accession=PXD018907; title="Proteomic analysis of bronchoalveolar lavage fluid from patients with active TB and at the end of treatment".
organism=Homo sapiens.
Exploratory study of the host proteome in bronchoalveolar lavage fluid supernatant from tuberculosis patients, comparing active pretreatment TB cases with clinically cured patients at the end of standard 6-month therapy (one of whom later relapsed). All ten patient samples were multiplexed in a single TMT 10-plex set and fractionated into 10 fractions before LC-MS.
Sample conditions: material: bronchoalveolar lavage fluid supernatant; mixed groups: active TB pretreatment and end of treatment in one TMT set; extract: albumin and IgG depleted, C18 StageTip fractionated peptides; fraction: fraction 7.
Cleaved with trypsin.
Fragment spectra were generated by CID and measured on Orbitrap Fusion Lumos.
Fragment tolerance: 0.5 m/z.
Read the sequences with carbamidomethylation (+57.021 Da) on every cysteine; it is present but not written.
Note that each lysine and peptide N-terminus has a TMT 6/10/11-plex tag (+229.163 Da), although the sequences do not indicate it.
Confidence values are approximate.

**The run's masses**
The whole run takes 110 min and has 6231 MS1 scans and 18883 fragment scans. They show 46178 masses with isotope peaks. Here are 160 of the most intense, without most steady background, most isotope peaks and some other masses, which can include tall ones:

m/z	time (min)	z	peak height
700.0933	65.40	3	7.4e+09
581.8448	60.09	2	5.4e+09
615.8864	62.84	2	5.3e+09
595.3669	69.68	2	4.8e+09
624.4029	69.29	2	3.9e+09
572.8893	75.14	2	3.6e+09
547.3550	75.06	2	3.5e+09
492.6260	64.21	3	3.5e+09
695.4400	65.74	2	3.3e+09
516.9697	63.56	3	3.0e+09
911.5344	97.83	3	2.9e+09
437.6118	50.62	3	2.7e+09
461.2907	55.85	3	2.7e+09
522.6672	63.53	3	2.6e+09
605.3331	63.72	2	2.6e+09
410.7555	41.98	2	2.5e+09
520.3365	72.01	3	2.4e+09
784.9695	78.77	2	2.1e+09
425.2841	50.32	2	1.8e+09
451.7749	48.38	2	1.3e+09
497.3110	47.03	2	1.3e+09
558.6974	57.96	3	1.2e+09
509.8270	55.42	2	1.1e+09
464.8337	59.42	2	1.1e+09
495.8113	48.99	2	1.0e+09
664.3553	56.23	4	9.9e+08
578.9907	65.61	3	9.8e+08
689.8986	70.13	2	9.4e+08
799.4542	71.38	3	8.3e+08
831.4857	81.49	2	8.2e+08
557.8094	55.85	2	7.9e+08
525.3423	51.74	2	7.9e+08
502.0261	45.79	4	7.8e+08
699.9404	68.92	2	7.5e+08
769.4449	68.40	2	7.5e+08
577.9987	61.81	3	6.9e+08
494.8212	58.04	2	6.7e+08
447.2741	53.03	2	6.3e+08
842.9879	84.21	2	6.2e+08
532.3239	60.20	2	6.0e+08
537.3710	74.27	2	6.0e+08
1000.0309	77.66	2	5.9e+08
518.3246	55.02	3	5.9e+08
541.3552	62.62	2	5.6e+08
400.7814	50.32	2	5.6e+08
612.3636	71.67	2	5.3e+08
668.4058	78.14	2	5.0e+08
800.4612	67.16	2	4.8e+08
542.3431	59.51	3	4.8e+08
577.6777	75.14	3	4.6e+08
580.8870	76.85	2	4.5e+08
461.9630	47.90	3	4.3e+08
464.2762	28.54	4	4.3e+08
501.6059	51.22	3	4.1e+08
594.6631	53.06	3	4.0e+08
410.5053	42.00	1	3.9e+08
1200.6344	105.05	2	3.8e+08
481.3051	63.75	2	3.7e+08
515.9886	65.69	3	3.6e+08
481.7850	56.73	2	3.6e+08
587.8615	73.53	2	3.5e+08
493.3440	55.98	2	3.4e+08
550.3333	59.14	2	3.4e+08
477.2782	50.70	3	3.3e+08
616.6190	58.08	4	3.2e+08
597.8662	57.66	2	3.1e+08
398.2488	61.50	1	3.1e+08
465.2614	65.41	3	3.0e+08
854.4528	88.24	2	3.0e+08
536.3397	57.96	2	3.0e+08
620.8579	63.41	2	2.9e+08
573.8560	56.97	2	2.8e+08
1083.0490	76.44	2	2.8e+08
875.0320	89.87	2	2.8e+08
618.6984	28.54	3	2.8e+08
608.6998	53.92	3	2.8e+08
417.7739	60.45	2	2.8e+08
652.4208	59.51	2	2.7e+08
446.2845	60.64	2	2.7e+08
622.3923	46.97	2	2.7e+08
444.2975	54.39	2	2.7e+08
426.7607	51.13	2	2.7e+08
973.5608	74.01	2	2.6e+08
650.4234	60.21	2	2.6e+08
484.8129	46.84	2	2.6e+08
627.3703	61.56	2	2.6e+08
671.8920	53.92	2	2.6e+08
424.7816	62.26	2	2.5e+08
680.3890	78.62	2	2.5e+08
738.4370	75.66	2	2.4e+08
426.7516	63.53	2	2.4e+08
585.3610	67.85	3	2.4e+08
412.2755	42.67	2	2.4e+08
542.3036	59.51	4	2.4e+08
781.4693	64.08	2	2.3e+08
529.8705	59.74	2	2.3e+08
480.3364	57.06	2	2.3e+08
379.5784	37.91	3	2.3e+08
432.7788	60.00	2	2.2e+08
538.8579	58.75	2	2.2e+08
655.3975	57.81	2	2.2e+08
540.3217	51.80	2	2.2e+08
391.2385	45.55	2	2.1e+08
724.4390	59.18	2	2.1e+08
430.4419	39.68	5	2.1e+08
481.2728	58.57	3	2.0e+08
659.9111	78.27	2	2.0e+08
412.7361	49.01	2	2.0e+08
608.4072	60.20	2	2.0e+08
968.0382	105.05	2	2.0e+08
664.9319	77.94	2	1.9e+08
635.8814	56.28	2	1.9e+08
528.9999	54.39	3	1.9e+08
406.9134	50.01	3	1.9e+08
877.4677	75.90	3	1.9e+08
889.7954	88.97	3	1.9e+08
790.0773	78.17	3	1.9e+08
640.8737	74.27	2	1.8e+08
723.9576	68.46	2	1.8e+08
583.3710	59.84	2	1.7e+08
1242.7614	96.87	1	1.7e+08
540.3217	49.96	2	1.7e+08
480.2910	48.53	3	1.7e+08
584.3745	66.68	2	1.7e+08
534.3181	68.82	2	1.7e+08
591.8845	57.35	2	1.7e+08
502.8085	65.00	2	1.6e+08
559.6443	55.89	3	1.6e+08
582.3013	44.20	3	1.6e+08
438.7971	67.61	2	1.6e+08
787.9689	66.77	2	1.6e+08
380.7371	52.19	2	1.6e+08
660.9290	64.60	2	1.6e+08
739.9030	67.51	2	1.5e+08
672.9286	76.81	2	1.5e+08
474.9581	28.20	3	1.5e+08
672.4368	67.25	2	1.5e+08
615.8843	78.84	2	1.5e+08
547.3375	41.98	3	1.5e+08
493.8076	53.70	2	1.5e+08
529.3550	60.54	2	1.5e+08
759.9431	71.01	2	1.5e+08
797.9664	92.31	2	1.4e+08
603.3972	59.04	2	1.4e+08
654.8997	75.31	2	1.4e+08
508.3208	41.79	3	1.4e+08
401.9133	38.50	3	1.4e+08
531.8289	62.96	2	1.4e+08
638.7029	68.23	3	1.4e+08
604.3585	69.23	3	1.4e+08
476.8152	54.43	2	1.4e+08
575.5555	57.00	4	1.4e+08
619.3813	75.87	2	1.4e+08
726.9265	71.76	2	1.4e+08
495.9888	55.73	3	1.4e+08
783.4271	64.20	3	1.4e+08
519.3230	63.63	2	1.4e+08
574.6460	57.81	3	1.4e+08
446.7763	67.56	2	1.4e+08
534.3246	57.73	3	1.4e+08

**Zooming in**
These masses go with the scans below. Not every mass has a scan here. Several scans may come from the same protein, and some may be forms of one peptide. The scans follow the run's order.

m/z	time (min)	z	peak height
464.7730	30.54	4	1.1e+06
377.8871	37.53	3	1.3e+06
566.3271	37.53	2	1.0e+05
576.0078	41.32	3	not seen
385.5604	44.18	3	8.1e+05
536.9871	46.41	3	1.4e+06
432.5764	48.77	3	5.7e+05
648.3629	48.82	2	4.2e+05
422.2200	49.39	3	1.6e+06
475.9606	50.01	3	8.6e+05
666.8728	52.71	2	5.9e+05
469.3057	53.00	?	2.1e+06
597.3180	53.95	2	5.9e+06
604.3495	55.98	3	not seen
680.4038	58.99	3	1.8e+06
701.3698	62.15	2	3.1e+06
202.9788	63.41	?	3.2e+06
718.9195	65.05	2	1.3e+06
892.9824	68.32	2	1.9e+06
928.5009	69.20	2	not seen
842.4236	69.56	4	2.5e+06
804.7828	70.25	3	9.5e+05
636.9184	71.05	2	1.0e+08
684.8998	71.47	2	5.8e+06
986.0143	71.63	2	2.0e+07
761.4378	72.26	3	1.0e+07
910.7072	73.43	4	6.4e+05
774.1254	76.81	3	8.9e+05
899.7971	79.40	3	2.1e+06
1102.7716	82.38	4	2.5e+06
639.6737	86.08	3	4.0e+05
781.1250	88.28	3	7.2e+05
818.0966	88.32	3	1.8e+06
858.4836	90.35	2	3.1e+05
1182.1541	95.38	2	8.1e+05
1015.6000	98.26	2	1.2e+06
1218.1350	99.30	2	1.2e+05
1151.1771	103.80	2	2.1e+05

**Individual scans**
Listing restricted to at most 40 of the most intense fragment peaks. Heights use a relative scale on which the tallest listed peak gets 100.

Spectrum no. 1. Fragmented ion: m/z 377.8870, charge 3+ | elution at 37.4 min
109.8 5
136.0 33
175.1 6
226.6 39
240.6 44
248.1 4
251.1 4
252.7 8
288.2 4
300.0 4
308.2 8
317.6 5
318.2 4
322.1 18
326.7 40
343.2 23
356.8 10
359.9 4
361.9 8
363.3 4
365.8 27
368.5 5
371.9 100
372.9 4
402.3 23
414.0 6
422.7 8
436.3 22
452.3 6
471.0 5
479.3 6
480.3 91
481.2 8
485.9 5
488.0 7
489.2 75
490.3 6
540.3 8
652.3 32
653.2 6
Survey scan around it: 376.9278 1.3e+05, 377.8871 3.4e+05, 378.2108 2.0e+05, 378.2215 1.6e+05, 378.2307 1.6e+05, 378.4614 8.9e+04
Putative peptide: LHYSNIR, 0.99
Protein: Glutathione S-transferase A2 (GSTA2, P09210)
Annotated peaks: 136.0 -> imm Y | 175.1 -> y1 | 240.6 -> b2^2 | 288.2 -> y2 | 322.1 -> b3^2 | 326.7 -> y5^2 | 343.2 -> b1 | 356.8 -> b4-H2O^2 | 365.8 -> b4^2 | 371.9 -> precursor-H2O^3 | 402.3 -> y3 | 422.7 -> b5^2 | 452.3 -> a2 | 479.3 -> b6^2 | 480.3 -> b2 | 481.2 -> b2 13C | 489.2 -> y4 | 490.3 -> y4 13C | 652.3 -> y5 | 653.2 -> y5 13C

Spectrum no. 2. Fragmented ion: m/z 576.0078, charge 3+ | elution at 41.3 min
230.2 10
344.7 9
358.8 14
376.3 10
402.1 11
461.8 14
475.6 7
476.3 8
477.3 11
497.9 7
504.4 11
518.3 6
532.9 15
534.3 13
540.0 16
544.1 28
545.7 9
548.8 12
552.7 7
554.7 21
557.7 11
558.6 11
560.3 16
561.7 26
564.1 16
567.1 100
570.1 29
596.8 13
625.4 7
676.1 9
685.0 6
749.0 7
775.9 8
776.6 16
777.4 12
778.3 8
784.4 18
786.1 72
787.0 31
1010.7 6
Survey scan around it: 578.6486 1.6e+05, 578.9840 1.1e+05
Putative peptide: KESFGGQGTK, 0.99
Protein: WD repeat-containing protein 91 (WDR91, A4D1P6)
Annotated peaks: 358.8 -> b2^2 | 376.3 -> y1 | 477.3 -> y2 | 504.4 -> b5^2 | 532.9 -> b6^2 | 534.3 -> y3 | 596.8 -> b7^2 | 625.4 -> b8^2 | 676.1 -> b9^2 | 1010.7 -> y8

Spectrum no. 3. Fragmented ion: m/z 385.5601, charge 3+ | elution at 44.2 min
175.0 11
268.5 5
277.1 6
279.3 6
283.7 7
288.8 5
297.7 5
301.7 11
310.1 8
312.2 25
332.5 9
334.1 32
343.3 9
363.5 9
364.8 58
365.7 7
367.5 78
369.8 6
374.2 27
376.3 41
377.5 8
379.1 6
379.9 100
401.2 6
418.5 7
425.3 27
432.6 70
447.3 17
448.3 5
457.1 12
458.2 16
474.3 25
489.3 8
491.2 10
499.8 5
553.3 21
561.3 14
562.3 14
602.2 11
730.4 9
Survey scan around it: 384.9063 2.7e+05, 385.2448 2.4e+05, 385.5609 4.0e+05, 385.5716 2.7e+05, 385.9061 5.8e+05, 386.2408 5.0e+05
Putative peptide: LMQQLHR, 0.99
Protein: Mucin-20 (MUC20, Q8N307)
Annotated peaks: 175.0 -> y1 | 277.1 -> y4^2 | 312.2 -> y2 | 343.3 -> b1 | 379.9 -> precursor-H2O^3 | 425.3 -> y3 | 474.3 -> b2 | 491.2 -> b6^2 | 553.3 -> y4 | 602.2 -> b3 | 730.4 -> b4

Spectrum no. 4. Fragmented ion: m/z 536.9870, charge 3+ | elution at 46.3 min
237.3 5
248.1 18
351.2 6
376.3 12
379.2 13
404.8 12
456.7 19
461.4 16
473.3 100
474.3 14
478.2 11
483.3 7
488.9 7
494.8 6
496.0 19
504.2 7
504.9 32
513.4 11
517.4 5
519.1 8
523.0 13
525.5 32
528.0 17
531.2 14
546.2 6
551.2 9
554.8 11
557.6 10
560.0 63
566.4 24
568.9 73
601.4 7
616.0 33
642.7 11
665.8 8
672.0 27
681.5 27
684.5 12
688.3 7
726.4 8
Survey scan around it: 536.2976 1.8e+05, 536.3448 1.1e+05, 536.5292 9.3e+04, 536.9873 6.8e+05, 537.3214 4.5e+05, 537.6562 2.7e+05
Putative peptide: none found

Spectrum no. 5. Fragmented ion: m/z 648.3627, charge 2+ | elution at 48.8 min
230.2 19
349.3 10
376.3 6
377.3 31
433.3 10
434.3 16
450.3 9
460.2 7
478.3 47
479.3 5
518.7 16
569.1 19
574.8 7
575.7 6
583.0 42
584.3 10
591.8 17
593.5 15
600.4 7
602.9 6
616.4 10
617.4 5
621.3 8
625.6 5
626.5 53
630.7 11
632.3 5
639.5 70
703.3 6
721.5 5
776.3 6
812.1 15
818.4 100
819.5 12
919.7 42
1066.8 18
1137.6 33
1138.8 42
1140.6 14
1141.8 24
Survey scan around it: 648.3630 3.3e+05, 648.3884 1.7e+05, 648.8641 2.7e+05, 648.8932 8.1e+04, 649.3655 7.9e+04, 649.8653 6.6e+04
Putative peptide: FTPQCGK, 0.99
Protein: Alcohol dehydrogenase 1C (ADH1C, P00326) (or a close relative)
Annotated peaks: 349.3 -> a1 | 376.3 -> y1 | 377.3 -> b1 | 433.3 -> y2 | 450.3 -> a2 | 478.3 -> b2 | 479.3 -> b2 13C | 593.5 -> y3 | 639.5 -> precursor-H2O^2 | 703.3 -> b4 | 721.5 -> y4 | 818.4 -> y5 | 819.5 -> y5 13C | 919.7 -> y6

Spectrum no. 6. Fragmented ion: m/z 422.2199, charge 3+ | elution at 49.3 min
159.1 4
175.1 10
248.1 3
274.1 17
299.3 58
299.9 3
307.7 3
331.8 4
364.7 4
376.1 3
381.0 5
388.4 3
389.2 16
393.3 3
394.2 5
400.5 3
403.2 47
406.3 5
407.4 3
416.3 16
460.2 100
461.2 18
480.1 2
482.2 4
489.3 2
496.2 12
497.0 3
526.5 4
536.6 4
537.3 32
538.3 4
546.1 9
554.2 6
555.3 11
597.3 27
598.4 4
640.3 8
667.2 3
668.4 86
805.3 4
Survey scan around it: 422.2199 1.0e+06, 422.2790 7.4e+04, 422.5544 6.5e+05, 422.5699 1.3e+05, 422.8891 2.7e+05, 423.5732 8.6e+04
Putative peptide: SYGMHWVR, 0.99
Protein: Immunoglobulin heavy variable 3-30-5 (IGHV3-30-5, P0DP03) (or a close relative)
Annotated peaks: 159.1 -> imm W | 175.1 -> y1 | 274.1 -> y2 | 299.3 -> y4^2 | 364.7 -> y5^2 | 393.3 -> y6^2 | 403.2 -> b5^2 | 416.3 -> precursor-H2O^3 | 460.2 -> y3 | 461.2 -> y3 13C | 480.1 -> b2 | 496.2 -> b6^2 | 537.3 -> b3 | 538.3 -> b3 13C | 546.1 -> b7^2 | 597.3 -> y4 | 598.4 -> y4 13C | 668.4 -> b4 | 805.3 -> b5

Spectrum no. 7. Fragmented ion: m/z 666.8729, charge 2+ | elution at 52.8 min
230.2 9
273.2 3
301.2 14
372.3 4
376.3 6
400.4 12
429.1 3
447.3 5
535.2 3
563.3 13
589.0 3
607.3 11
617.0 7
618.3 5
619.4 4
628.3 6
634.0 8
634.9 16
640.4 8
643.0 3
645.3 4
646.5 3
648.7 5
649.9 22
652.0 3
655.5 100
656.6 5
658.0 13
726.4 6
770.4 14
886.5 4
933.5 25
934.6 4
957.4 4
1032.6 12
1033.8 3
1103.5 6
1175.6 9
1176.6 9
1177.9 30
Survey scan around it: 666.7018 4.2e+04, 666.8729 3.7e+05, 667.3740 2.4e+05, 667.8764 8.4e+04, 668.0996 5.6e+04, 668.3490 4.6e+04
Putative peptide: AVYYCAK, 0.99
Protein: Immunoglobulin heavy variable 3-30-5 (IGHV3-30-5, P0DP03) (or a close relative)
Annotated peaks: 273.2 -> a1 | 301.2 -> b1 | 372.3 -> a2 | 376.3 -> y1 | 400.4 -> b2 | 447.3 -> y2 | 535.2 -> a3 | 563.3 -> b3 | 607.3 -> y3 | 658.0 -> precursor-H2O^2 | 726.4 -> b4 | 770.4 -> y4 | 886.5 -> b5 | 933.5 -> y5 | 934.6 -> y5 13C | 957.4 -> b6 | 1032.6 -> y6 | 1033.8 -> y6 13C

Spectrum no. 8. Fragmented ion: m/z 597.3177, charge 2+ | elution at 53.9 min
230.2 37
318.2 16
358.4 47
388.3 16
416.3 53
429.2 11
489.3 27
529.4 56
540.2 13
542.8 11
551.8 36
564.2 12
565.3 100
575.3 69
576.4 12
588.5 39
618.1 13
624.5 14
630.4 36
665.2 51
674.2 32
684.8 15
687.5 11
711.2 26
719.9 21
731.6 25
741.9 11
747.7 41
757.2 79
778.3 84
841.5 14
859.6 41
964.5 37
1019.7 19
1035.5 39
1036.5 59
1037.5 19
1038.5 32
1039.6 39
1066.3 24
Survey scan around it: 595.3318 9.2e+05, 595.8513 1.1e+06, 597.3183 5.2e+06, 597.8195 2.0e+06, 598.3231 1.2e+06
Putative peptide: WITTQCR, 0.99
Protein: Transgelin-2 (TAGLN2, P37802)
Annotated peaks: 318.2 -> y2-NH3 | 388.3 -> a1 | 416.3 -> b1 | 529.4 -> b2 | 564.2 -> y4 | 588.5 -> precursor-H2O^2 | 630.4 -> b3 | 665.2 -> y5 | 731.6 -> b4 | 778.3 -> y6 | 841.5 -> b5-H2O | 859.6 -> b5 | 1019.7 -> b6

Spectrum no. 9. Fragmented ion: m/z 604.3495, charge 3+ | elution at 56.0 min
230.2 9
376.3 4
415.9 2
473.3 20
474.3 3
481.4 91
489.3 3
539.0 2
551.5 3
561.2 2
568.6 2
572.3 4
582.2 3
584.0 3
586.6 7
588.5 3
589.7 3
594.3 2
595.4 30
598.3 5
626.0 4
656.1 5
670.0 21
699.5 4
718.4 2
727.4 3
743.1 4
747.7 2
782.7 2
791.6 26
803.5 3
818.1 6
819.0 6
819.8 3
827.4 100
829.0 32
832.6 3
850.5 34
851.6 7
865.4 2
Putative peptide: PSFSSDMKPK, 0.99
Protein: Liver carboxylesterase 1 (CES1, P23141)
Annotated peaks: 376.3 -> y1 | 473.3 -> y2 | 474.3 -> y2 13C | 481.4 -> y4^2 | 539.0 -> y5^2 | 561.2 -> b3 | 626.0 -> y7^2 | 670.0 -> b8^2 | 699.5 -> y8^2 | 718.4 -> b9^2 | 743.1 -> y9^2 | 850.5 -> b6 | 851.6 -> b6 13C

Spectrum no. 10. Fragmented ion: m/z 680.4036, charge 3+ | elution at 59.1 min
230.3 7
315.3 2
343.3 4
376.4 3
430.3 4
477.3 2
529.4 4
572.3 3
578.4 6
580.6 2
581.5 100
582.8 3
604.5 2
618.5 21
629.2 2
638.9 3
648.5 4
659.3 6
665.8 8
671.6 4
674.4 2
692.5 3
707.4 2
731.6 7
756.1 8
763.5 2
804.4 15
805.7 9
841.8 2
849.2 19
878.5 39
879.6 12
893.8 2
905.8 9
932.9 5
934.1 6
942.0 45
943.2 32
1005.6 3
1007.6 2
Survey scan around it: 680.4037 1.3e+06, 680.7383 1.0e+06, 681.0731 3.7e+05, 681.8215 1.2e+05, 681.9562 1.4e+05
Putative peptide: LSVYADKPETTK, 0.99
Protein: Alpha-1-acid glycoprotein 1 (ORM1, P02763)
Annotated peaks: 315.3 -> a1 | 343.3 -> b1 | 376.4 -> y1 | 430.3 -> b2 | 477.3 -> y2 | 529.4 -> b3 | 578.4 -> y3 | 581.5 -> y6^2 | 618.5 -> b7^2 | 638.9 -> y7^2 | 692.5 -> b4 | 707.4 -> y4 | 731.6 -> b9^2 | 756.1 -> y9^2 | 763.5 -> b5 | 804.4 -> y5 | 849.2 -> y11^2 | 878.5 -> b6 | 879.6 -> b6 13C

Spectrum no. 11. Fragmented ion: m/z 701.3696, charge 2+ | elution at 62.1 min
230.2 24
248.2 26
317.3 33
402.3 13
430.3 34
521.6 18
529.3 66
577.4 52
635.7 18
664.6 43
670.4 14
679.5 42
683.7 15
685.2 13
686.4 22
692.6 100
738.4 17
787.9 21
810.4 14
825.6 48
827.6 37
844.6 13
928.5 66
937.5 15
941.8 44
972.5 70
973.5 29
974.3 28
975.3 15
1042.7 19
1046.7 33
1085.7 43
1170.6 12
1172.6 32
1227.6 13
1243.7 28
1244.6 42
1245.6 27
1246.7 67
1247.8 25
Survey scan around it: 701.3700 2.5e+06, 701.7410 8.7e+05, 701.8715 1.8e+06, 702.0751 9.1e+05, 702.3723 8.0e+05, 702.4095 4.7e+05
Putative peptide: SLFSYNTQGR, 0.99
Protein: Serum amyloid P-component (APCS, P02743)
Annotated peaks: 317.3 -> b1 | 402.3 -> a2 | 430.3 -> b2 | 577.4 -> b3 | 664.6 -> b4 | 692.6 -> precursor-H2O^2 | 738.4 -> y6 | 825.6 -> y7 | 827.6 -> b5 | 941.8 -> b6 | 972.5 -> y8 | 973.5 -> y8 13C | 1042.7 -> b7 | 1085.7 -> y9 | 1170.6 -> b8 | 1227.6 -> b9

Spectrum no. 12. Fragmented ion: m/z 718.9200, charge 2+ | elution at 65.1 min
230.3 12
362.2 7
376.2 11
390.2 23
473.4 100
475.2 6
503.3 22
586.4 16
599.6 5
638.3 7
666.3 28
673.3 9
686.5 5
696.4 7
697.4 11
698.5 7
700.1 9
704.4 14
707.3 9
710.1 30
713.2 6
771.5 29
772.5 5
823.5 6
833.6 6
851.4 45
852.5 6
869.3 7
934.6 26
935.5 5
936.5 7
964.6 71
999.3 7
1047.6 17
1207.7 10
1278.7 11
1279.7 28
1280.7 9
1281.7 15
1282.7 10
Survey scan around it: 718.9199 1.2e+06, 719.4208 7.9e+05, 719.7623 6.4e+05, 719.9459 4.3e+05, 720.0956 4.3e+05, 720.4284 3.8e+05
Putative peptide: CLYGQLPK, 0.99
Protein: Glutathione S-transferase P (GSTP1, P09211)
Annotated peaks: 362.2 -> a1 | 376.2 -> y1 | 390.2 -> b1 | 473.4 -> y2 | 475.2 -> a2 | 503.3 -> b2 | 586.4 -> y3 | 638.3 -> a3 | 666.3 -> b3 | 696.4 -> y4-H2O | 697.4 -> y4-NH3 | 710.1 -> precursor-H2O^2 | 771.5 -> y5 | 772.5 -> y5 13C | 823.5 -> a5 | 851.4 -> b5 | 852.5 -> b5 13C | 934.6 -> y6 | 935.5 -> y6 13C | 936.5 -> a6 | 964.6 -> b6 | 1047.6 -> y7

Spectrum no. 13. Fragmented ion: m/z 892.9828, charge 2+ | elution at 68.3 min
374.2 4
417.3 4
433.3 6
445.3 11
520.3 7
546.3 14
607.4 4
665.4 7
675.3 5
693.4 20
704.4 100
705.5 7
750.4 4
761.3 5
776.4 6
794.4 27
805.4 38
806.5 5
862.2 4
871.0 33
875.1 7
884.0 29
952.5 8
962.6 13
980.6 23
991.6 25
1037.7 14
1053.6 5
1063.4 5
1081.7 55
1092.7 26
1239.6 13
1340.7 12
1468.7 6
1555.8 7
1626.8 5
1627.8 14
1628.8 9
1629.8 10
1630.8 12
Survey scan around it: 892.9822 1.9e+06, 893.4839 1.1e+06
Putative peptide: SGATFTWTPSSGK, 0.99
Protein: Immunoglobulin alpha-2 heavy chain (P0DOX2) (or a close relative)
Annotated peaks: 374.2 -> b2 | 417.3 -> a3 | 433.3 -> y2 | 445.3 -> b3 | 520.3 -> y3 | 546.3 -> b4 | 607.4 -> y4 | 665.4 -> a5 | 675.3 -> b5-H2O | 693.4 -> b5 | 704.4 -> y5 | 705.5 -> y5 13C | 776.4 -> b6-H2O | 794.4 -> b6 | 805.4 -> y6 | 806.5 -> y6 13C | 884.0 -> precursor-H2O^2 | 952.5 -> a7 | 962.6 -> b7-H2O | 980.6 -> b7 | 991.6 -> y7 | 1053.6 -> a8 | 1063.4 -> b8-H2O | 1081.7 -> b8 | 1092.7 -> y8 | 1239.6 -> y9 | 1340.7 -> y10 | 1468.7 -> y12

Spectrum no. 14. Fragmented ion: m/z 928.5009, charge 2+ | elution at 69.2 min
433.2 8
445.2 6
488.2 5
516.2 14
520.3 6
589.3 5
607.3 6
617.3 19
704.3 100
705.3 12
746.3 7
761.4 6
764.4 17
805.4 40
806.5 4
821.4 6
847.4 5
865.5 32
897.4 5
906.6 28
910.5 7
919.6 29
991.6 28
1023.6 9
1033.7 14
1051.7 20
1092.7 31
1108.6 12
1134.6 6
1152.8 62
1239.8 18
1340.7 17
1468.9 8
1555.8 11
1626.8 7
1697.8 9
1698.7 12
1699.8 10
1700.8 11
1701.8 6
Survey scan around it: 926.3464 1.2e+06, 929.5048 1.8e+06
Against scan 13, the neutral mass is about 71.04 Da heavier. Recurring here: that scan's y4, y5, y6, y7, y8, y9, y10 and y12. Shifted by that mass: that scan's b2 to 445.2 (b3 here), b3 to 516.2 (b4 here), b4 to 617.3 (b5 here), b5 to 764.4 (b6 here), b6 to 865.5 (b7 here).
Putative peptide: ASGATFTWTPSSGK, 0.99
Protein: Immunoglobulin alpha-2 heavy chain (P0DOX2) (or a close relative)
Annotated peaks: 433.2 -> y2 | 445.2 -> b3 | 488.2 -> a4 | 516.2 -> b4 | 520.3 -> y3 | 607.3 -> y4 | 617.3 -> b5 | 704.3 -> y5 | 705.3 -> y5 13C | 746.3 -> b6-H2O | 764.4 -> b6 | 805.4 -> y6 | 806.5 -> y6 13C | 847.4 -> b7-H2O | 865.5 -> b7 | 919.6 -> precursor-H2O^2 | 991.6 -> y7 | 1023.6 -> a8 | 1033.7 -> b8-H2O | 1051.7 -> b8 | 1092.7 -> y8 | 1134.6 -> b9-H2O | 1152.8 -> b9 | 1239.8 -> y9 | 1340.7 -> y10 | 1468.9 -> y12 | 1555.8 -> y13

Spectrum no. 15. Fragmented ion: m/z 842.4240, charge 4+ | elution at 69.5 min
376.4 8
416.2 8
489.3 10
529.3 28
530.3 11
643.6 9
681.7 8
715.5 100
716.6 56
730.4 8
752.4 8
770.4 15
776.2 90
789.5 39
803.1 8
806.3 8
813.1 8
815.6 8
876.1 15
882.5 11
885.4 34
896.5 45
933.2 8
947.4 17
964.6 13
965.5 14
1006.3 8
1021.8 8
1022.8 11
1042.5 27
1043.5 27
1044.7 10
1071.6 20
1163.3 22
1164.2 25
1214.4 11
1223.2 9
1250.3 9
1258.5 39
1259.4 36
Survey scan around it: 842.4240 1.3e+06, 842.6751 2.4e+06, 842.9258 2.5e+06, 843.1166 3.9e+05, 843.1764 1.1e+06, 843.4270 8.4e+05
Putative peptide: SVLPGCAQPWNHGETFTCTAAHPELK, 0.90
Protein: Immunoglobulin alpha-2 heavy chain (P0DOX2) (or a close relative)
Annotated peaks: 376.4 -> y1 | 416.2 -> b2 | 489.3 -> y2 | 529.3 -> b3 | 530.3 -> b3 13C | 643.6 -> y15^3 | 681.7 -> y16^3 | 715.5 -> y4 | 716.6 -> y4 13C | 752.4 -> y11^2 | 803.1 -> y12^2 | 964.6 -> y15^2 | 1006.3 -> b16^2 | 1021.8 -> y16^2 | 1042.5 -> b8 | 1163.3 -> y18^2 | 1258.5 -> b21^2

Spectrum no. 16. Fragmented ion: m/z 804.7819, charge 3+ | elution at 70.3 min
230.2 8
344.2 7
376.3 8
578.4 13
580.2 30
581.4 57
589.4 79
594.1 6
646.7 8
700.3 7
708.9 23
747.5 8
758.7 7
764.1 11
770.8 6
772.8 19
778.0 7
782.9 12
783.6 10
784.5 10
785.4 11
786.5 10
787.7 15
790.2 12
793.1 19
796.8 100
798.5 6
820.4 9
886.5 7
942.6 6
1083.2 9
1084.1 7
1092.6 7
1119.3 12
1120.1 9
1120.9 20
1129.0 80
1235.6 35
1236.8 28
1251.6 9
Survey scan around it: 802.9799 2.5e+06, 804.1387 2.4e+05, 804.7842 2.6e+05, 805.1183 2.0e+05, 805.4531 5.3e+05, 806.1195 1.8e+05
Putative peptide: NWGLSVYADKP(ox)ETTK, 0.70; or anything else, 0.30
Protein: Alpha-1-acid glycoprotein 1 (ORM1, P02763), if the peptide is right
Annotated peaks: 344.2 -> b1 | 376.3 -> y1 | 578.4 -> y3 | 589.4 -> y6^2 | 646.7 -> y7^2 | 700.3 -> b4 | 764.1 -> y9^2 | 796.8 -> b10^2 | 820.4 -> y5 | 886.5 -> b6 | 1092.6 -> a8 | 1235.6 -> b9

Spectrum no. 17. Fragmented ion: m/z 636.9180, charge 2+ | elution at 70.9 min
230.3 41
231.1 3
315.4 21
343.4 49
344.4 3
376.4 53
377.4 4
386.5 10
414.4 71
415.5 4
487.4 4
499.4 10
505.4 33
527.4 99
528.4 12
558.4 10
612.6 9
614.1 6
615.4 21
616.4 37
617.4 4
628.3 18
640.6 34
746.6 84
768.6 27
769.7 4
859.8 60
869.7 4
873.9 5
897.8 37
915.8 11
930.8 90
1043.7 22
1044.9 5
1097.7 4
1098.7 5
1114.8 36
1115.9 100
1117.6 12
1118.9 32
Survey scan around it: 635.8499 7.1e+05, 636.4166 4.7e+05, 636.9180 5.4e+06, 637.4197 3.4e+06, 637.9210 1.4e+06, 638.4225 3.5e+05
Putative peptide: LALIQEK, 0.99
Protein: Glutathione S-transferase A2 (GSTA2, P09210)
Annotated peaks: 315.4 -> a1 | 343.4 -> b1 | 376.4 -> y1 | 377.4 -> y1 13C | 386.5 -> a2 | 414.4 -> b2 | 415.5 -> b2 13C | 487.4 -> y2-H2O | 499.4 -> a3 | 505.4 -> y2 | 527.4 -> b3 | 528.4 -> b3 13C | 612.6 -> a4 | 615.4 -> y3-H2O | 628.3 -> precursor-H2O^2 | 640.6 -> b4 | 746.6 -> y4 | 768.6 -> b5 | 769.7 -> b5 13C | 859.8 -> y5 | 869.7 -> a6 | 897.8 -> b6 | 930.8 -> y6

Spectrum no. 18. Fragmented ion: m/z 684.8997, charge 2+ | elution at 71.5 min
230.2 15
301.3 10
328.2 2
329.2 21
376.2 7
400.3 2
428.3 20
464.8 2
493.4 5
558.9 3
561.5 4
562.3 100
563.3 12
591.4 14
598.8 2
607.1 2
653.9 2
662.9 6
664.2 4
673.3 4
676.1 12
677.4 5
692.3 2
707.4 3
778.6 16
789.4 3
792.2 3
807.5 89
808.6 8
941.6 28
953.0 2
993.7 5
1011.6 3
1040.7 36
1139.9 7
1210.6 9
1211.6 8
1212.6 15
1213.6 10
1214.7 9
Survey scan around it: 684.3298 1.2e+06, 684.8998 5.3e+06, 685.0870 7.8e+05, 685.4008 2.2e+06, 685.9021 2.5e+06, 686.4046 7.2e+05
Putative peptide: VVYTDWK, 0.99
Protein: Alpha-1-acid glycoprotein 1 (ORM1, P02763)
Annotated peaks: 301.3 -> a1 | 329.2 -> b1 | 376.2 -> y1 | 400.3 -> a2 | 428.3 -> b2 | 562.3 -> y2 | 591.4 -> b3 | 676.1 -> precursor-H2O^2 | 677.4 -> y3 | 692.3 -> b4 | 778.6 -> y4 | 789.4 -> b5-H2O | 807.5 -> b5 | 808.6 -> b5 13C | 941.6 -> y5 | 993.7 -> b6 | 1040.7 -> y6

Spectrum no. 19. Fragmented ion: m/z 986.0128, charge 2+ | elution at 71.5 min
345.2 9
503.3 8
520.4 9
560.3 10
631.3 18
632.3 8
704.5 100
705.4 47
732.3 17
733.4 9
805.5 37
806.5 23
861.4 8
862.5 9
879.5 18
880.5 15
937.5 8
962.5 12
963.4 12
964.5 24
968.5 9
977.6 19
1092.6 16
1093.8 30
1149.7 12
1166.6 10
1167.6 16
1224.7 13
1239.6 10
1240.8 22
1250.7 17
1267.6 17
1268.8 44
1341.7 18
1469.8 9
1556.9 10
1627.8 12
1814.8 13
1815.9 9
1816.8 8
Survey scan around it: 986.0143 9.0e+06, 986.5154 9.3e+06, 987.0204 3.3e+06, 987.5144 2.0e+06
Relative to scan 14, this peptide measures about 115.02 Da heavier. The peaks in common include scan 14's y3, y5, y6, y8 and y9. Shifted by that mass: that scan's b3 to 560.3 (b4 here), b4 to 631.3 (b5 here), b5 to 732.3 (b6 here), b6 to 879.5 (b7 here), b8 to 1166.6 (b9 here).
Putative peptide: DASGATFTWTPSSGK, 0.99
Protein: Immunoglobulin alpha-2 heavy chain (P0DOX2) (or a close relative)
Annotated peaks: 345.2 -> b1 | 503.3 -> b3 | 520.4 -> y3 | 560.3 -> b4 | 631.3 -> b5 | 632.3 -> b5 13C | 704.5 -> y5 | 705.4 -> y5 13C | 732.3 -> b6 | 733.4 -> b6 13C | 805.5 -> y6 | 806.5 -> y6 13C | 861.4 -> b7-H2O | 879.5 -> b7 | 962.5 -> b8-H2O | 1092.6 -> y8 | 1166.6 -> b9 | 1239.6 -> y9 | 1267.6 -> b10

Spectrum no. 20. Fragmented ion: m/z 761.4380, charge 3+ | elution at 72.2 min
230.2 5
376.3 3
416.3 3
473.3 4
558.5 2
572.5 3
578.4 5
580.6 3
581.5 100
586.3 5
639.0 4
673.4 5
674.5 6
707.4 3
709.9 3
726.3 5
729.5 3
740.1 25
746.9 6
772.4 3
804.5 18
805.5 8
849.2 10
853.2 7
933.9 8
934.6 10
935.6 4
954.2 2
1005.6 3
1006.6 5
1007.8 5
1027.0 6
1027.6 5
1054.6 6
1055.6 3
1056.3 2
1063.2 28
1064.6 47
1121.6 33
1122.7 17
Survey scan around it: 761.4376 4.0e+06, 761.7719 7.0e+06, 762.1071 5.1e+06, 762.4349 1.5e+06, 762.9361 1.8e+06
Compared with scan 10, the neutral mass is about 243.10 Da heavier. The peaks in common include scan 10's y1, y3, y4, y5, y6^2, y7^2 and y11^2. Moved by the same mass: that scan's b1 to 586.3 (b3 here), b2 to 673.4 (b4 here), b3 to 772.4 (b5 here), b4 to 935.6 (b6 here), b5 to 1006.6 (b7 here).
Putative peptide: WGLSVYADKPETTK, 0.99
Protein: Alpha-1-acid glycoprotein 1 (ORM1, P02763)
Annotated peaks: 376.3 -> y1 | 416.3 -> b1 | 473.3 -> b2 | 578.4 -> y3 | 581.5 -> y6^2 | 586.3 -> b3 | 639.0 -> y7^2 | 673.4 -> b4 | 674.5 -> y8^2 | 707.4 -> y4 | 740.1 -> b9^2 | 746.9 -> y9-H2O^2 | 772.4 -> b5 | 804.5 -> y5 | 849.2 -> y11^2 | 853.2 -> b11^2 | 935.6 -> b6 | 954.2 -> b13^2 | 1006.6 -> b7 | 1121.6 -> b8 | 1122.7 -> b8 13C

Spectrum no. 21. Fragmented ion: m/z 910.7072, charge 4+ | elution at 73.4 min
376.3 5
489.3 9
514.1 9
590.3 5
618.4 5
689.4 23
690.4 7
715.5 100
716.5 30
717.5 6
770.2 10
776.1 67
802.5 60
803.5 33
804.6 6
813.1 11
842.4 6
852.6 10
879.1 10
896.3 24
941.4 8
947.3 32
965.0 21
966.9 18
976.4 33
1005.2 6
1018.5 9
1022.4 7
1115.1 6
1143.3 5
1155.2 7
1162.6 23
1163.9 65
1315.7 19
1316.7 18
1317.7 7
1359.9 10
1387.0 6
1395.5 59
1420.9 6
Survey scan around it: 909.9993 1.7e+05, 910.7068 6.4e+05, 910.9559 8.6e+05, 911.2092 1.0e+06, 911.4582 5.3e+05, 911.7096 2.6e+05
Relative to scan 15, this peptide measures about 273.13 Da heavier. The peaks in common include scan 15's y1, y2 and y4. Shifted by that mass: scan 15's b2 to 689.4 (b5 here), b3 to 802.5 (b6 here), b8 to 1315.7 (b11 here).
Putative peptide: SVSSVLPGCAQPWNHGETFTCTAAHPELK, 0.90
Protein: Immunoglobulin alpha-2 heavy chain (P0DOX2) (or a close relative)
Annotated peaks: 376.3 -> y1 | 489.3 -> y2 | 590.3 -> b4 | 618.4 -> y3 | 689.4 -> b5 | 690.4 -> b5 13C | 715.5 -> y4 | 716.5 -> y4 13C | 776.1 -> y18^3 | 802.5 -> b6 | 803.5 -> b6 13C | 842.4 -> y20^3 | 852.6 -> y5 | 896.3 -> y14^2 | 1018.5 -> b17^2 | 1315.7 -> b11 | 1316.7 -> b11 13C

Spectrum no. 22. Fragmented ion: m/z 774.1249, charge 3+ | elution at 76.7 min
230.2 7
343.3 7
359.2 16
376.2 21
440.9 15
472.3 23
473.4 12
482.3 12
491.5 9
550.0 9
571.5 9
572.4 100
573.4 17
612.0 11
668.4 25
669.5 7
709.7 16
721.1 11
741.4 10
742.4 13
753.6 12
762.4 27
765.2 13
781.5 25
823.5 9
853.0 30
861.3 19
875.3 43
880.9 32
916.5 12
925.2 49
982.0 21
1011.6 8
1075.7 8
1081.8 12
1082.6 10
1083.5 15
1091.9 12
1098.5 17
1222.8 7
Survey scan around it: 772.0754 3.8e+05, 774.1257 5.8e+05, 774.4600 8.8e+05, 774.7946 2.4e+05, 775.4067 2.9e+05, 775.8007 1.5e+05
Putative peptide: EIPVLVTQISSTNHPVK, 0.99
Protein: Plexin domain-containing protein 2 (PLXDC2, Q6UX71)
Annotated peaks: 359.2 -> b1 | 376.2 -> y1 | 472.3 -> b2 | 491.5 -> b7^2 | 550.0 -> y8^2 | 572.4 -> y3 | 573.4 -> y3 13C | 612.0 -> b9^2 | 668.4 -> b4 | 669.5 -> b4 13C | 721.1 -> y11^2 | 781.5 -> b5 | 823.5 -> y5 | 875.3 -> b14^2 | 916.5 -> y15-NH3^2 or y15-H2O^2 | 925.2 -> y15^2 | 982.0 -> y16^2 | 1011.6 -> y7 | 1098.5 -> y8 | 1222.8 -> b9

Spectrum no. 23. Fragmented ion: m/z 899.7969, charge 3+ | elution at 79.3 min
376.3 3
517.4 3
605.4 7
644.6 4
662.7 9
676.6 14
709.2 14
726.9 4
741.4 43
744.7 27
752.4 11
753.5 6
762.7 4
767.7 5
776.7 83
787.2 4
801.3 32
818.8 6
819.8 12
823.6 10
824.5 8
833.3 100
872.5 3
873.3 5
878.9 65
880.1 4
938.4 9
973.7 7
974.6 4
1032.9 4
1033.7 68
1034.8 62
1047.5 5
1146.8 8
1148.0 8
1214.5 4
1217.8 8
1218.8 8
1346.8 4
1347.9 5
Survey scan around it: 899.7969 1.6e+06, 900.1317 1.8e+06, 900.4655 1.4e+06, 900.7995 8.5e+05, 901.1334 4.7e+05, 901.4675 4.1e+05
Putative peptide: GETFSCM(ox)VGHEALPLAFTQK, 0.99
Protein: Immunoglobulin alpha-2 heavy chain (P0DOX2) (or a close relative)
Annotated peaks: 376.3 -> y1 | 605.4 -> y3 | 676.6 -> b10^2 | 752.4 -> y4 | 753.5 -> y4 13C | 776.7 -> b12^2 | 823.6 -> y5 | 833.3 -> b13^2 | 872.5 -> b14-H2O^2 | 938.4 -> b15^2 | 973.7 -> b16^2 | 1033.7 -> y7 | 1146.8 -> y8 | 1214.5 -> b9 | 1217.8 -> y9 | 1218.8 -> y9 13C | 1346.8 -> y10

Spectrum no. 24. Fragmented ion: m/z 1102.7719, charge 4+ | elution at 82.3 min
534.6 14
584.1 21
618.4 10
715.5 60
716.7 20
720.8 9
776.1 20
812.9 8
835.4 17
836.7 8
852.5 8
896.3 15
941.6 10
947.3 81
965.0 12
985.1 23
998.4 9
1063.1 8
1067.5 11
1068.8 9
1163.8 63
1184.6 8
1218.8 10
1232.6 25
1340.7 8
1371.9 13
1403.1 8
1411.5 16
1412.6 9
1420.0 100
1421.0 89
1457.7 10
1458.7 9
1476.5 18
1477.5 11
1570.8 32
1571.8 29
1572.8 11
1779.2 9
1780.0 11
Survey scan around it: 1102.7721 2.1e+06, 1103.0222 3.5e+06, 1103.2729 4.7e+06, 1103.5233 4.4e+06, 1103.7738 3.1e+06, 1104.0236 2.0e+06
Relative to scan 21, the neutral mass is about 768.26 Da heavier. Shared peaks include scan 21's y4, y5, y14^2 and y18^3. Moved by the same mass: scan 21's b5 to 1457.7 (b11 here), b6 to 1570.8 (b12 here).
Putative peptide: DLCGCYSVSSVLPGCAQPWNHGETFTCTAAHPELK, 0.90
Protein: Immunoglobulin alpha-2 heavy chain (P0DOX2) (or a close relative)
Annotated peaks: 618.4 -> b3 or y3 | 715.5 -> y4 | 776.1 -> y18^3 | 835.4 -> b5 | 852.5 -> y5 | 896.3 -> y14^2 | 998.4 -> b6 | 1067.5 -> b7-H2O | 1184.6 -> b8 | 1340.7 -> b10-H2O | 1420.0 -> y23^2 | 1457.7 -> b11 | 1458.7 -> b11 13C | 1476.5 -> y24^2 | 1570.8 -> b12 | 1571.8 -> b12 13C | 1779.2 -> b30^2 or y30-NH3^2

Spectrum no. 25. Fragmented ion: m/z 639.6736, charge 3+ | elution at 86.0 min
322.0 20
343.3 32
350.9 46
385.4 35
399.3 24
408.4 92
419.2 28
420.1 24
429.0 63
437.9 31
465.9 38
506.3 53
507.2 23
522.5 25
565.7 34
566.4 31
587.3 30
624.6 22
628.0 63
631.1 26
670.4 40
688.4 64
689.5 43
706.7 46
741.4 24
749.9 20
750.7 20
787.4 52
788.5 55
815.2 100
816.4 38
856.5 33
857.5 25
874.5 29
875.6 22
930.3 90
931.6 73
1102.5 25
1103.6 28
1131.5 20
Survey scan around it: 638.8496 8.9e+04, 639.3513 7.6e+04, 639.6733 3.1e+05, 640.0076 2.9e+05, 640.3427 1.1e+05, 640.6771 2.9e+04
Putative peptide: IPFTVSLDN(deam)GHSFPR, 0.95
Protein: Sushi domain-containing protein 2 (SUSD2, Q9UGT4)
Annotated peaks: 343.3 -> b1 | 350.9 -> y6^2 | 399.3 -> y7-H2O^2 | 408.4 -> y7^2 | 419.2 -> y3 | 465.9 -> y8^2 | 506.3 -> y4 | 507.2 -> y4 13C | 522.5 -> y9^2 | 565.7 -> y10^2 | 587.3 -> b3 | 670.4 -> b4-H2O | 688.4 -> b4 | 706.7 -> b11^2 | 749.9 -> b12^2 | 787.4 -> b5 | 856.5 -> b6-H2O | 874.5 -> b6 | 930.3 -> y8 | 1102.5 -> b8

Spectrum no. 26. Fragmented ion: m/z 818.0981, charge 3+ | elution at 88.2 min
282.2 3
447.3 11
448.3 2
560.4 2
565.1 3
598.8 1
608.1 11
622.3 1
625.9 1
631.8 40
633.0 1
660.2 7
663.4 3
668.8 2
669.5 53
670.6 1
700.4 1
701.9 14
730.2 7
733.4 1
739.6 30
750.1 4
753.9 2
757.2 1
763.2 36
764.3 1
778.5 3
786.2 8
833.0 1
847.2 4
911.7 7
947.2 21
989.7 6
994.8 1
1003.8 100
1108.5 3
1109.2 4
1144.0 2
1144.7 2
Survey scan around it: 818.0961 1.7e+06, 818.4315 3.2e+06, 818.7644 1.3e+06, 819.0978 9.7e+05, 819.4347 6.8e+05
Putative peptide: KGETFSCMVGHEALPLAF, 0.99
Protein: Immunoglobulin alpha-2 heavy chain (P0DOX2) (or a close relative)
Annotated peaks: 447.3 -> y4 | 448.3 -> y4 13C | 565.1 -> b11^3 | 608.1 -> b12^3 | 631.8 -> b13^3 | 669.5 -> b14^3 | 701.9 -> b15^3 | 739.6 -> b16^3 | 750.1 -> b9^2 | 763.2 -> b17^3 | 778.5 -> b10^2 | 847.2 -> b11^2 | 911.7 -> b12^2 | 947.2 -> b13^2 | 1003.8 -> b14^2

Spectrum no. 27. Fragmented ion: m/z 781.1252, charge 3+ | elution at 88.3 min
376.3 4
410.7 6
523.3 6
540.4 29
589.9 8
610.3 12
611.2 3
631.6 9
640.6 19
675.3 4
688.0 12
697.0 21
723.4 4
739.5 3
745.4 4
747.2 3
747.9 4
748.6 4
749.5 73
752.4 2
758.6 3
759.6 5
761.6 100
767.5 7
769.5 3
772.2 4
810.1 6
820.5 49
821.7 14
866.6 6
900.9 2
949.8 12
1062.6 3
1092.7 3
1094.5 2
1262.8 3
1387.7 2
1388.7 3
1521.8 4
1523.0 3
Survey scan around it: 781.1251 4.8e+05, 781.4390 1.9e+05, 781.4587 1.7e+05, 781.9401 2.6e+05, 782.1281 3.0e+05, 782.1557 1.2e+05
Putative peptide: KETFDVTLEPLSFK, 0.99
Protein: Coagulation factor XIII A chain (F13A1, P00488)
Annotated peaks: 376.3 -> y1 | 410.7 -> y5^2 | 523.3 -> y2 | 540.4 -> b5^2 | 589.9 -> b6^2 | 610.3 -> y3 | 611.2 -> y3 13C | 631.6 -> b7-H2O^2 | 640.6 -> b7^2 | 688.0 -> b8-H2O^2 | 697.0 -> b8^2 | 723.4 -> y4 | 752.4 -> b9-H2O^2 | 761.6 -> b9^2 | 810.1 -> b10^2 | 820.5 -> y5 | 866.6 -> b11^2 | 1062.6 -> y7 | 1262.8 -> y9 | 1521.8 -> b9 | 1523.0 -> b9 13C

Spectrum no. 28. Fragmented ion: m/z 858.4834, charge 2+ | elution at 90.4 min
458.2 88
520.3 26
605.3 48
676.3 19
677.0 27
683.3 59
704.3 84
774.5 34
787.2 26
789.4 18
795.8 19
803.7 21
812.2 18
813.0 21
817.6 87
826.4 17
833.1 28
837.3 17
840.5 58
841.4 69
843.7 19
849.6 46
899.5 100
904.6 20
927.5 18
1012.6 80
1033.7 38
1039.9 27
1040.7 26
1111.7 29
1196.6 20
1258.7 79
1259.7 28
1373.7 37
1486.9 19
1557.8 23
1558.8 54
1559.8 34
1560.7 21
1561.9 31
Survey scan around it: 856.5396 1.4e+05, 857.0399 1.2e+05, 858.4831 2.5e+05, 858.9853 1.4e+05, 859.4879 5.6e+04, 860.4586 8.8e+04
Putative peptide: IDFVISEYGSK, 0.99
Protein: Tetraspanin-19 (TSPAN19, P0C672)
Annotated peaks: 458.2 -> b2 | 520.3 -> y3 | 605.3 -> b3 | 676.3 -> a4 | 683.3 -> y4 | 704.3 -> b4 | 812.2 -> y5 | 817.6 -> b5 | 849.6 -> precursor-H2O^2 | 899.5 -> y6 | 904.6 -> b6 | 1012.6 -> y7 | 1033.7 -> b7 | 1111.7 -> y8 | 1196.6 -> b8 | 1258.7 -> y9 | 1259.7 -> y9 13C | 1373.7 -> y10

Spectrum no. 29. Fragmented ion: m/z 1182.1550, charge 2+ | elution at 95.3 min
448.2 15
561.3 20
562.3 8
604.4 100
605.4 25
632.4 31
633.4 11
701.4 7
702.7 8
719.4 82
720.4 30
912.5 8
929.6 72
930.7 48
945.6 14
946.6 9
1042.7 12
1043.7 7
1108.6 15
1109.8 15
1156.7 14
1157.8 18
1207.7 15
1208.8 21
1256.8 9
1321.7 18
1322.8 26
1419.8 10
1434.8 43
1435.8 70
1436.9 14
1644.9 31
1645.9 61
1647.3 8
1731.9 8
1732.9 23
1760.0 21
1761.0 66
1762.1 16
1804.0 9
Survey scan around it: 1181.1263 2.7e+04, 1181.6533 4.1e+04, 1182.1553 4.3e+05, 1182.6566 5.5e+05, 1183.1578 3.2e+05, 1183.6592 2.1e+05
Putative peptide: AFLASPEYVNLPIN(deam)GNGK, 0.45; or anything else, 0.55
Protein: Glutathione S-transferase P (GSTP1, P09211), if the peptide is right
Annotated peaks: 448.2 -> b2 | 561.3 -> b3 | 562.3 -> b3 13C | 604.4 -> y4 | 605.4 -> y4 13C | 632.4 -> b4 | 633.4 -> b4 13C | 719.4 -> y5 or b5 | 912.5 -> y7-NH3 | 929.6 -> y7 | 930.7 -> y7 13C | 945.6 -> b7 | 946.6 -> b7 13C | 1042.7 -> y8 | 1043.7 -> y8 13C | 1108.6 -> b8 | 1156.7 -> y9 | 1207.7 -> b9 | 1321.7 -> b10 | 1434.8 -> b11 | 1644.9 -> y13 | 1731.9 -> y14 | 1760.0 -> b14

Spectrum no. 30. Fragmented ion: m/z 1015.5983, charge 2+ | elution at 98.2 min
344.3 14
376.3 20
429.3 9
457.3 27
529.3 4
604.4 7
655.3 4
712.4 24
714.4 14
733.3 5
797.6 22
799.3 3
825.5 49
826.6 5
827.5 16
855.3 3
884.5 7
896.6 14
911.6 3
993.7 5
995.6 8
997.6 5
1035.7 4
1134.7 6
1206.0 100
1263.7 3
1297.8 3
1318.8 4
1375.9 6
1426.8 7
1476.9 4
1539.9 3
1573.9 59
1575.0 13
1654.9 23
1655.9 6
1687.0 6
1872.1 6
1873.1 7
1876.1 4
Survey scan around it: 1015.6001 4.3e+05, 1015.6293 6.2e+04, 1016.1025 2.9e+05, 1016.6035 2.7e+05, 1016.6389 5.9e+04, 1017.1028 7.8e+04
Putative peptide: NLPTGIPIVYELDK, 0.99
Protein: Phosphoglycerate mutase 1 (PGAM1, P18669) (or a close relative)
Annotated peaks: 344.3 -> b1 | 376.3 -> y1 | 429.3 -> a2 | 457.3 -> b2 | 604.4 -> y3 | 655.3 -> b4 | 712.4 -> b5 | 733.3 -> y4 | 797.6 -> a6 | 825.5 -> b6 | 826.6 -> b6 13C | 896.6 -> y5 | 995.6 -> y6 | 1035.7 -> b8 | 1134.7 -> b9 | 1297.8 -> b10 | 1318.8 -> y9 | 1375.9 -> y10 | 1426.8 -> b11 | 1476.9 -> y11 | 1539.9 -> b12 | 1573.9 -> y12 | 1575.0 -> y12 13C | 1654.9 -> b13 | 1655.9 -> b13 13C | 1687.0 -> y13

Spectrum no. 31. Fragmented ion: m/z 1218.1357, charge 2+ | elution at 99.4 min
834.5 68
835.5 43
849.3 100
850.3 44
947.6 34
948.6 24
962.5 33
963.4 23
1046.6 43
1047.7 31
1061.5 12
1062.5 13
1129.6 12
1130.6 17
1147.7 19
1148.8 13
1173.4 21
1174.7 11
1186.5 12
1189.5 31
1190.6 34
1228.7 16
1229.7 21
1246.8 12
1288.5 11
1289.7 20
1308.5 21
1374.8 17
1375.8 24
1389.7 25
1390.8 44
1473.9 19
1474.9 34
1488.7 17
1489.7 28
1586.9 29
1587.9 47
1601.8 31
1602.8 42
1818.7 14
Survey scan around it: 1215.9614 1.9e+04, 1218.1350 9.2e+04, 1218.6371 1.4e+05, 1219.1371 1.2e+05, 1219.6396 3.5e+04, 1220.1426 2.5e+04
Putative peptide: ALGFTDIVTVQVLPQCECR, 0.90
Protein: Integrin beta-2 (ITGB2, P05107)
Annotated peaks: 834.5 -> b6 | 835.5 -> b6 13C | 849.3 -> y6 | 850.3 -> y6 13C | 947.6 -> b7 | 948.6 -> b7 13C | 962.5 -> y7 | 963.4 -> y7 13C | 1046.6 -> b8 | 1047.7 -> b8 13C | 1061.5 -> y8 | 1129.6 -> b9-H2O | 1147.7 -> b9 | 1148.8 -> b9 13C | 1189.5 -> y9 | 1228.7 -> b10-H2O | 1246.8 -> b10 | 1288.5 -> y10 | 1374.8 -> b11 | 1389.7 -> y11 | 1473.9 -> b12 | 1488.7 -> y12 | 1586.9 -> b13 | 1601.8 -> y13

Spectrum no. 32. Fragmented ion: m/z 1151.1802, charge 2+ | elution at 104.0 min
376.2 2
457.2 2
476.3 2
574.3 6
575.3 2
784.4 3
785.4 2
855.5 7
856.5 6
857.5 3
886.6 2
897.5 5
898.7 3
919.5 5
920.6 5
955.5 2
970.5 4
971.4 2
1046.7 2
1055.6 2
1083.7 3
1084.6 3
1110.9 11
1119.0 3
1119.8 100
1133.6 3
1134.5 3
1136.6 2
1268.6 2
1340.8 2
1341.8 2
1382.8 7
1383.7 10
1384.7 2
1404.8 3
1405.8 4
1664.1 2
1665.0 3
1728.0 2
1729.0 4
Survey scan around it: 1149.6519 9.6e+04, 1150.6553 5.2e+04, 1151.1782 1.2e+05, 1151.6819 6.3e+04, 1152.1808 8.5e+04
Putative peptide: ESQPLLGTVIDGM(ox)LLLK, 0.90
Protein: Liver carboxylesterase 1 (CES1, P23141)
Annotated peaks: 376.2 -> y1 | 574.3 -> b3 | 575.3 -> b3 13C | 784.4 -> b5 | 855.5 -> y14-H2O^2 | 897.5 -> b6 | 919.5 -> y6 | 1055.6 -> b8 | 1136.6 -> b9-H2O | 1382.8 -> b11 | 1404.8 -> y11 | 1728.0 -> y14

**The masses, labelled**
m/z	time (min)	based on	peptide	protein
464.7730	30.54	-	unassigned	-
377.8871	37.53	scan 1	LHYSNIR	GSTA2
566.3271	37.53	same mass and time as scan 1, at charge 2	LHYSNIR	GSTA2
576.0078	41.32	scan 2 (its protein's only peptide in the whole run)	KESFGGQGTK	WDR91 (rests on one peptide)
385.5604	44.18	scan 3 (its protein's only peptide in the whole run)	LMQQLHR	MUC20 (rests on one peptide)
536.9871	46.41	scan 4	unassigned	-
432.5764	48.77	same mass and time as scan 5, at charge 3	FTPQCGK	ADH1C (or a close relative)
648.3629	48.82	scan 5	FTPQCGK	ADH1C (or a close relative)
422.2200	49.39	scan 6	SYGMHWVR	IGHV3-30-5 (or a close relative)
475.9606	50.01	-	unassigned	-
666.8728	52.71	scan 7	AVYYCAK	IGHV3-30-5 (or a close relative)
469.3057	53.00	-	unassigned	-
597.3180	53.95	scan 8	WITTQCR	TAGLN2
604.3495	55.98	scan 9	PSFSSDMKPK	CES1
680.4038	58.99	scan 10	LSVYADKPETTK	ORM1
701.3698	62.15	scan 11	SLFSYNTQGR	APCS
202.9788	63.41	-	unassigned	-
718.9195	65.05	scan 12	CLYGQLPK	GSTP1
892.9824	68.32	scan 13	SGATFTWTPSSGK	Immunoglobulin alpha-2 heavy chain (P0DOX2) (or a close relative)
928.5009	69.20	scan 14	ASGATFTWTPSSGK	Immunoglobulin alpha-2 heavy chain (P0DOX2) (or a close relative)
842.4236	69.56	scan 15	SVLPGCAQPWNHGETFTCTAAHPELK	Immunoglobulin alpha-2 heavy chain (P0DOX2) (or a close relative)
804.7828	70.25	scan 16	NWGLSVYADKP(ox)ETTK (uncertain)	ORM1, if the peptide is right
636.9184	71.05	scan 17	LALIQEK	GSTA2
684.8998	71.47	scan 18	VVYTDWK	ORM1
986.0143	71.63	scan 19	DASGATFTWTPSSGK	Immunoglobulin alpha-2 heavy chain (P0DOX2) (or a close relative)
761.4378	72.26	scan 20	WGLSVYADKPETTK	ORM1
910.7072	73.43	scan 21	SVSSVLPGCAQPWNHGETFTCTAAHPELK	Immunoglobulin alpha-2 heavy chain (P0DOX2) (or a close relative)
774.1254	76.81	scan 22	EIPVLVTQISSTNHPVK	PLXDC2
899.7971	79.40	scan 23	GETFSCM(ox)VGHEALPLAFTQK	Immunoglobulin alpha-2 heavy chain (P0DOX2) (or a close relative)
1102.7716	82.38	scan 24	DLCGCYSVSSVLPGCAQPWNHGETFTCTAAHPELK	Immunoglobulin alpha-2 heavy chain (P0DOX2) (or a close relative)
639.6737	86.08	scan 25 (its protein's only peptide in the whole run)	IPFTVSLDN(deam)GHSFPR	SUSD2 (rests on one peptide)
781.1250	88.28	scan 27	KETFDVTLEPLSFK	F13A1
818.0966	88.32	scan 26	KGETFSCMVGHEALPLAF	Immunoglobulin alpha-2 heavy chain (P0DOX2) (or a close relative)
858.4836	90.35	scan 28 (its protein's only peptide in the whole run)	IDFVISEYGSK	TSPAN19 (rests on one peptide)
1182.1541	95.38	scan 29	AFLASPEYVNLPIN(deam)GNGK (only a guess)	GSTP1, if the peptide is right
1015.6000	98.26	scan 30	NLPTGIPIVYELDK	PGAM1 (or a close relative)
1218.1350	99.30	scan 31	ALGFTDIVTVQVLPQCECR	ITGB2
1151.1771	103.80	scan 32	ESQPLLGTVIDGM(ox)LLLK	CES1

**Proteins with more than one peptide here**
- Scans 1 and 17: 2 peptides of Glutathione S-transferase A2 (GSTA2, P09210). These scans cover residues 7-13 and 121-127 of its 222 residues.
- Scans 6 and 7: 2 peptides of Immunoglobulin heavy variable 3-30-5 (IGHV3-30-5, P0DP03). These scans cover residues 50-57 and 111-117 of its 117 residues. Each could also come from a close relative.
- Scans 9 and 32: 2 peptides of Liver carboxylesterase 1 (CES1, P23141). These scans cover residues 314-330 and 453-462 of its 567 residues.
- Scans 10, 18 and 20: 3 peptides of Alpha-1-acid glycoprotein 1 (ORM1, P02763). These scans cover residues 140-153 and 173-179 of its 201 residues. Scan 16 may belong here too.
- Scans 13, 14, 15, 19, 21, 23, 24 and 26: 8 peptides of Immunoglobulin alpha-2 heavy chain (P0DOX2). These scans cover residues 256-270, 280-314 and 409-429 of its 455 residues. Each could also come from a close relative.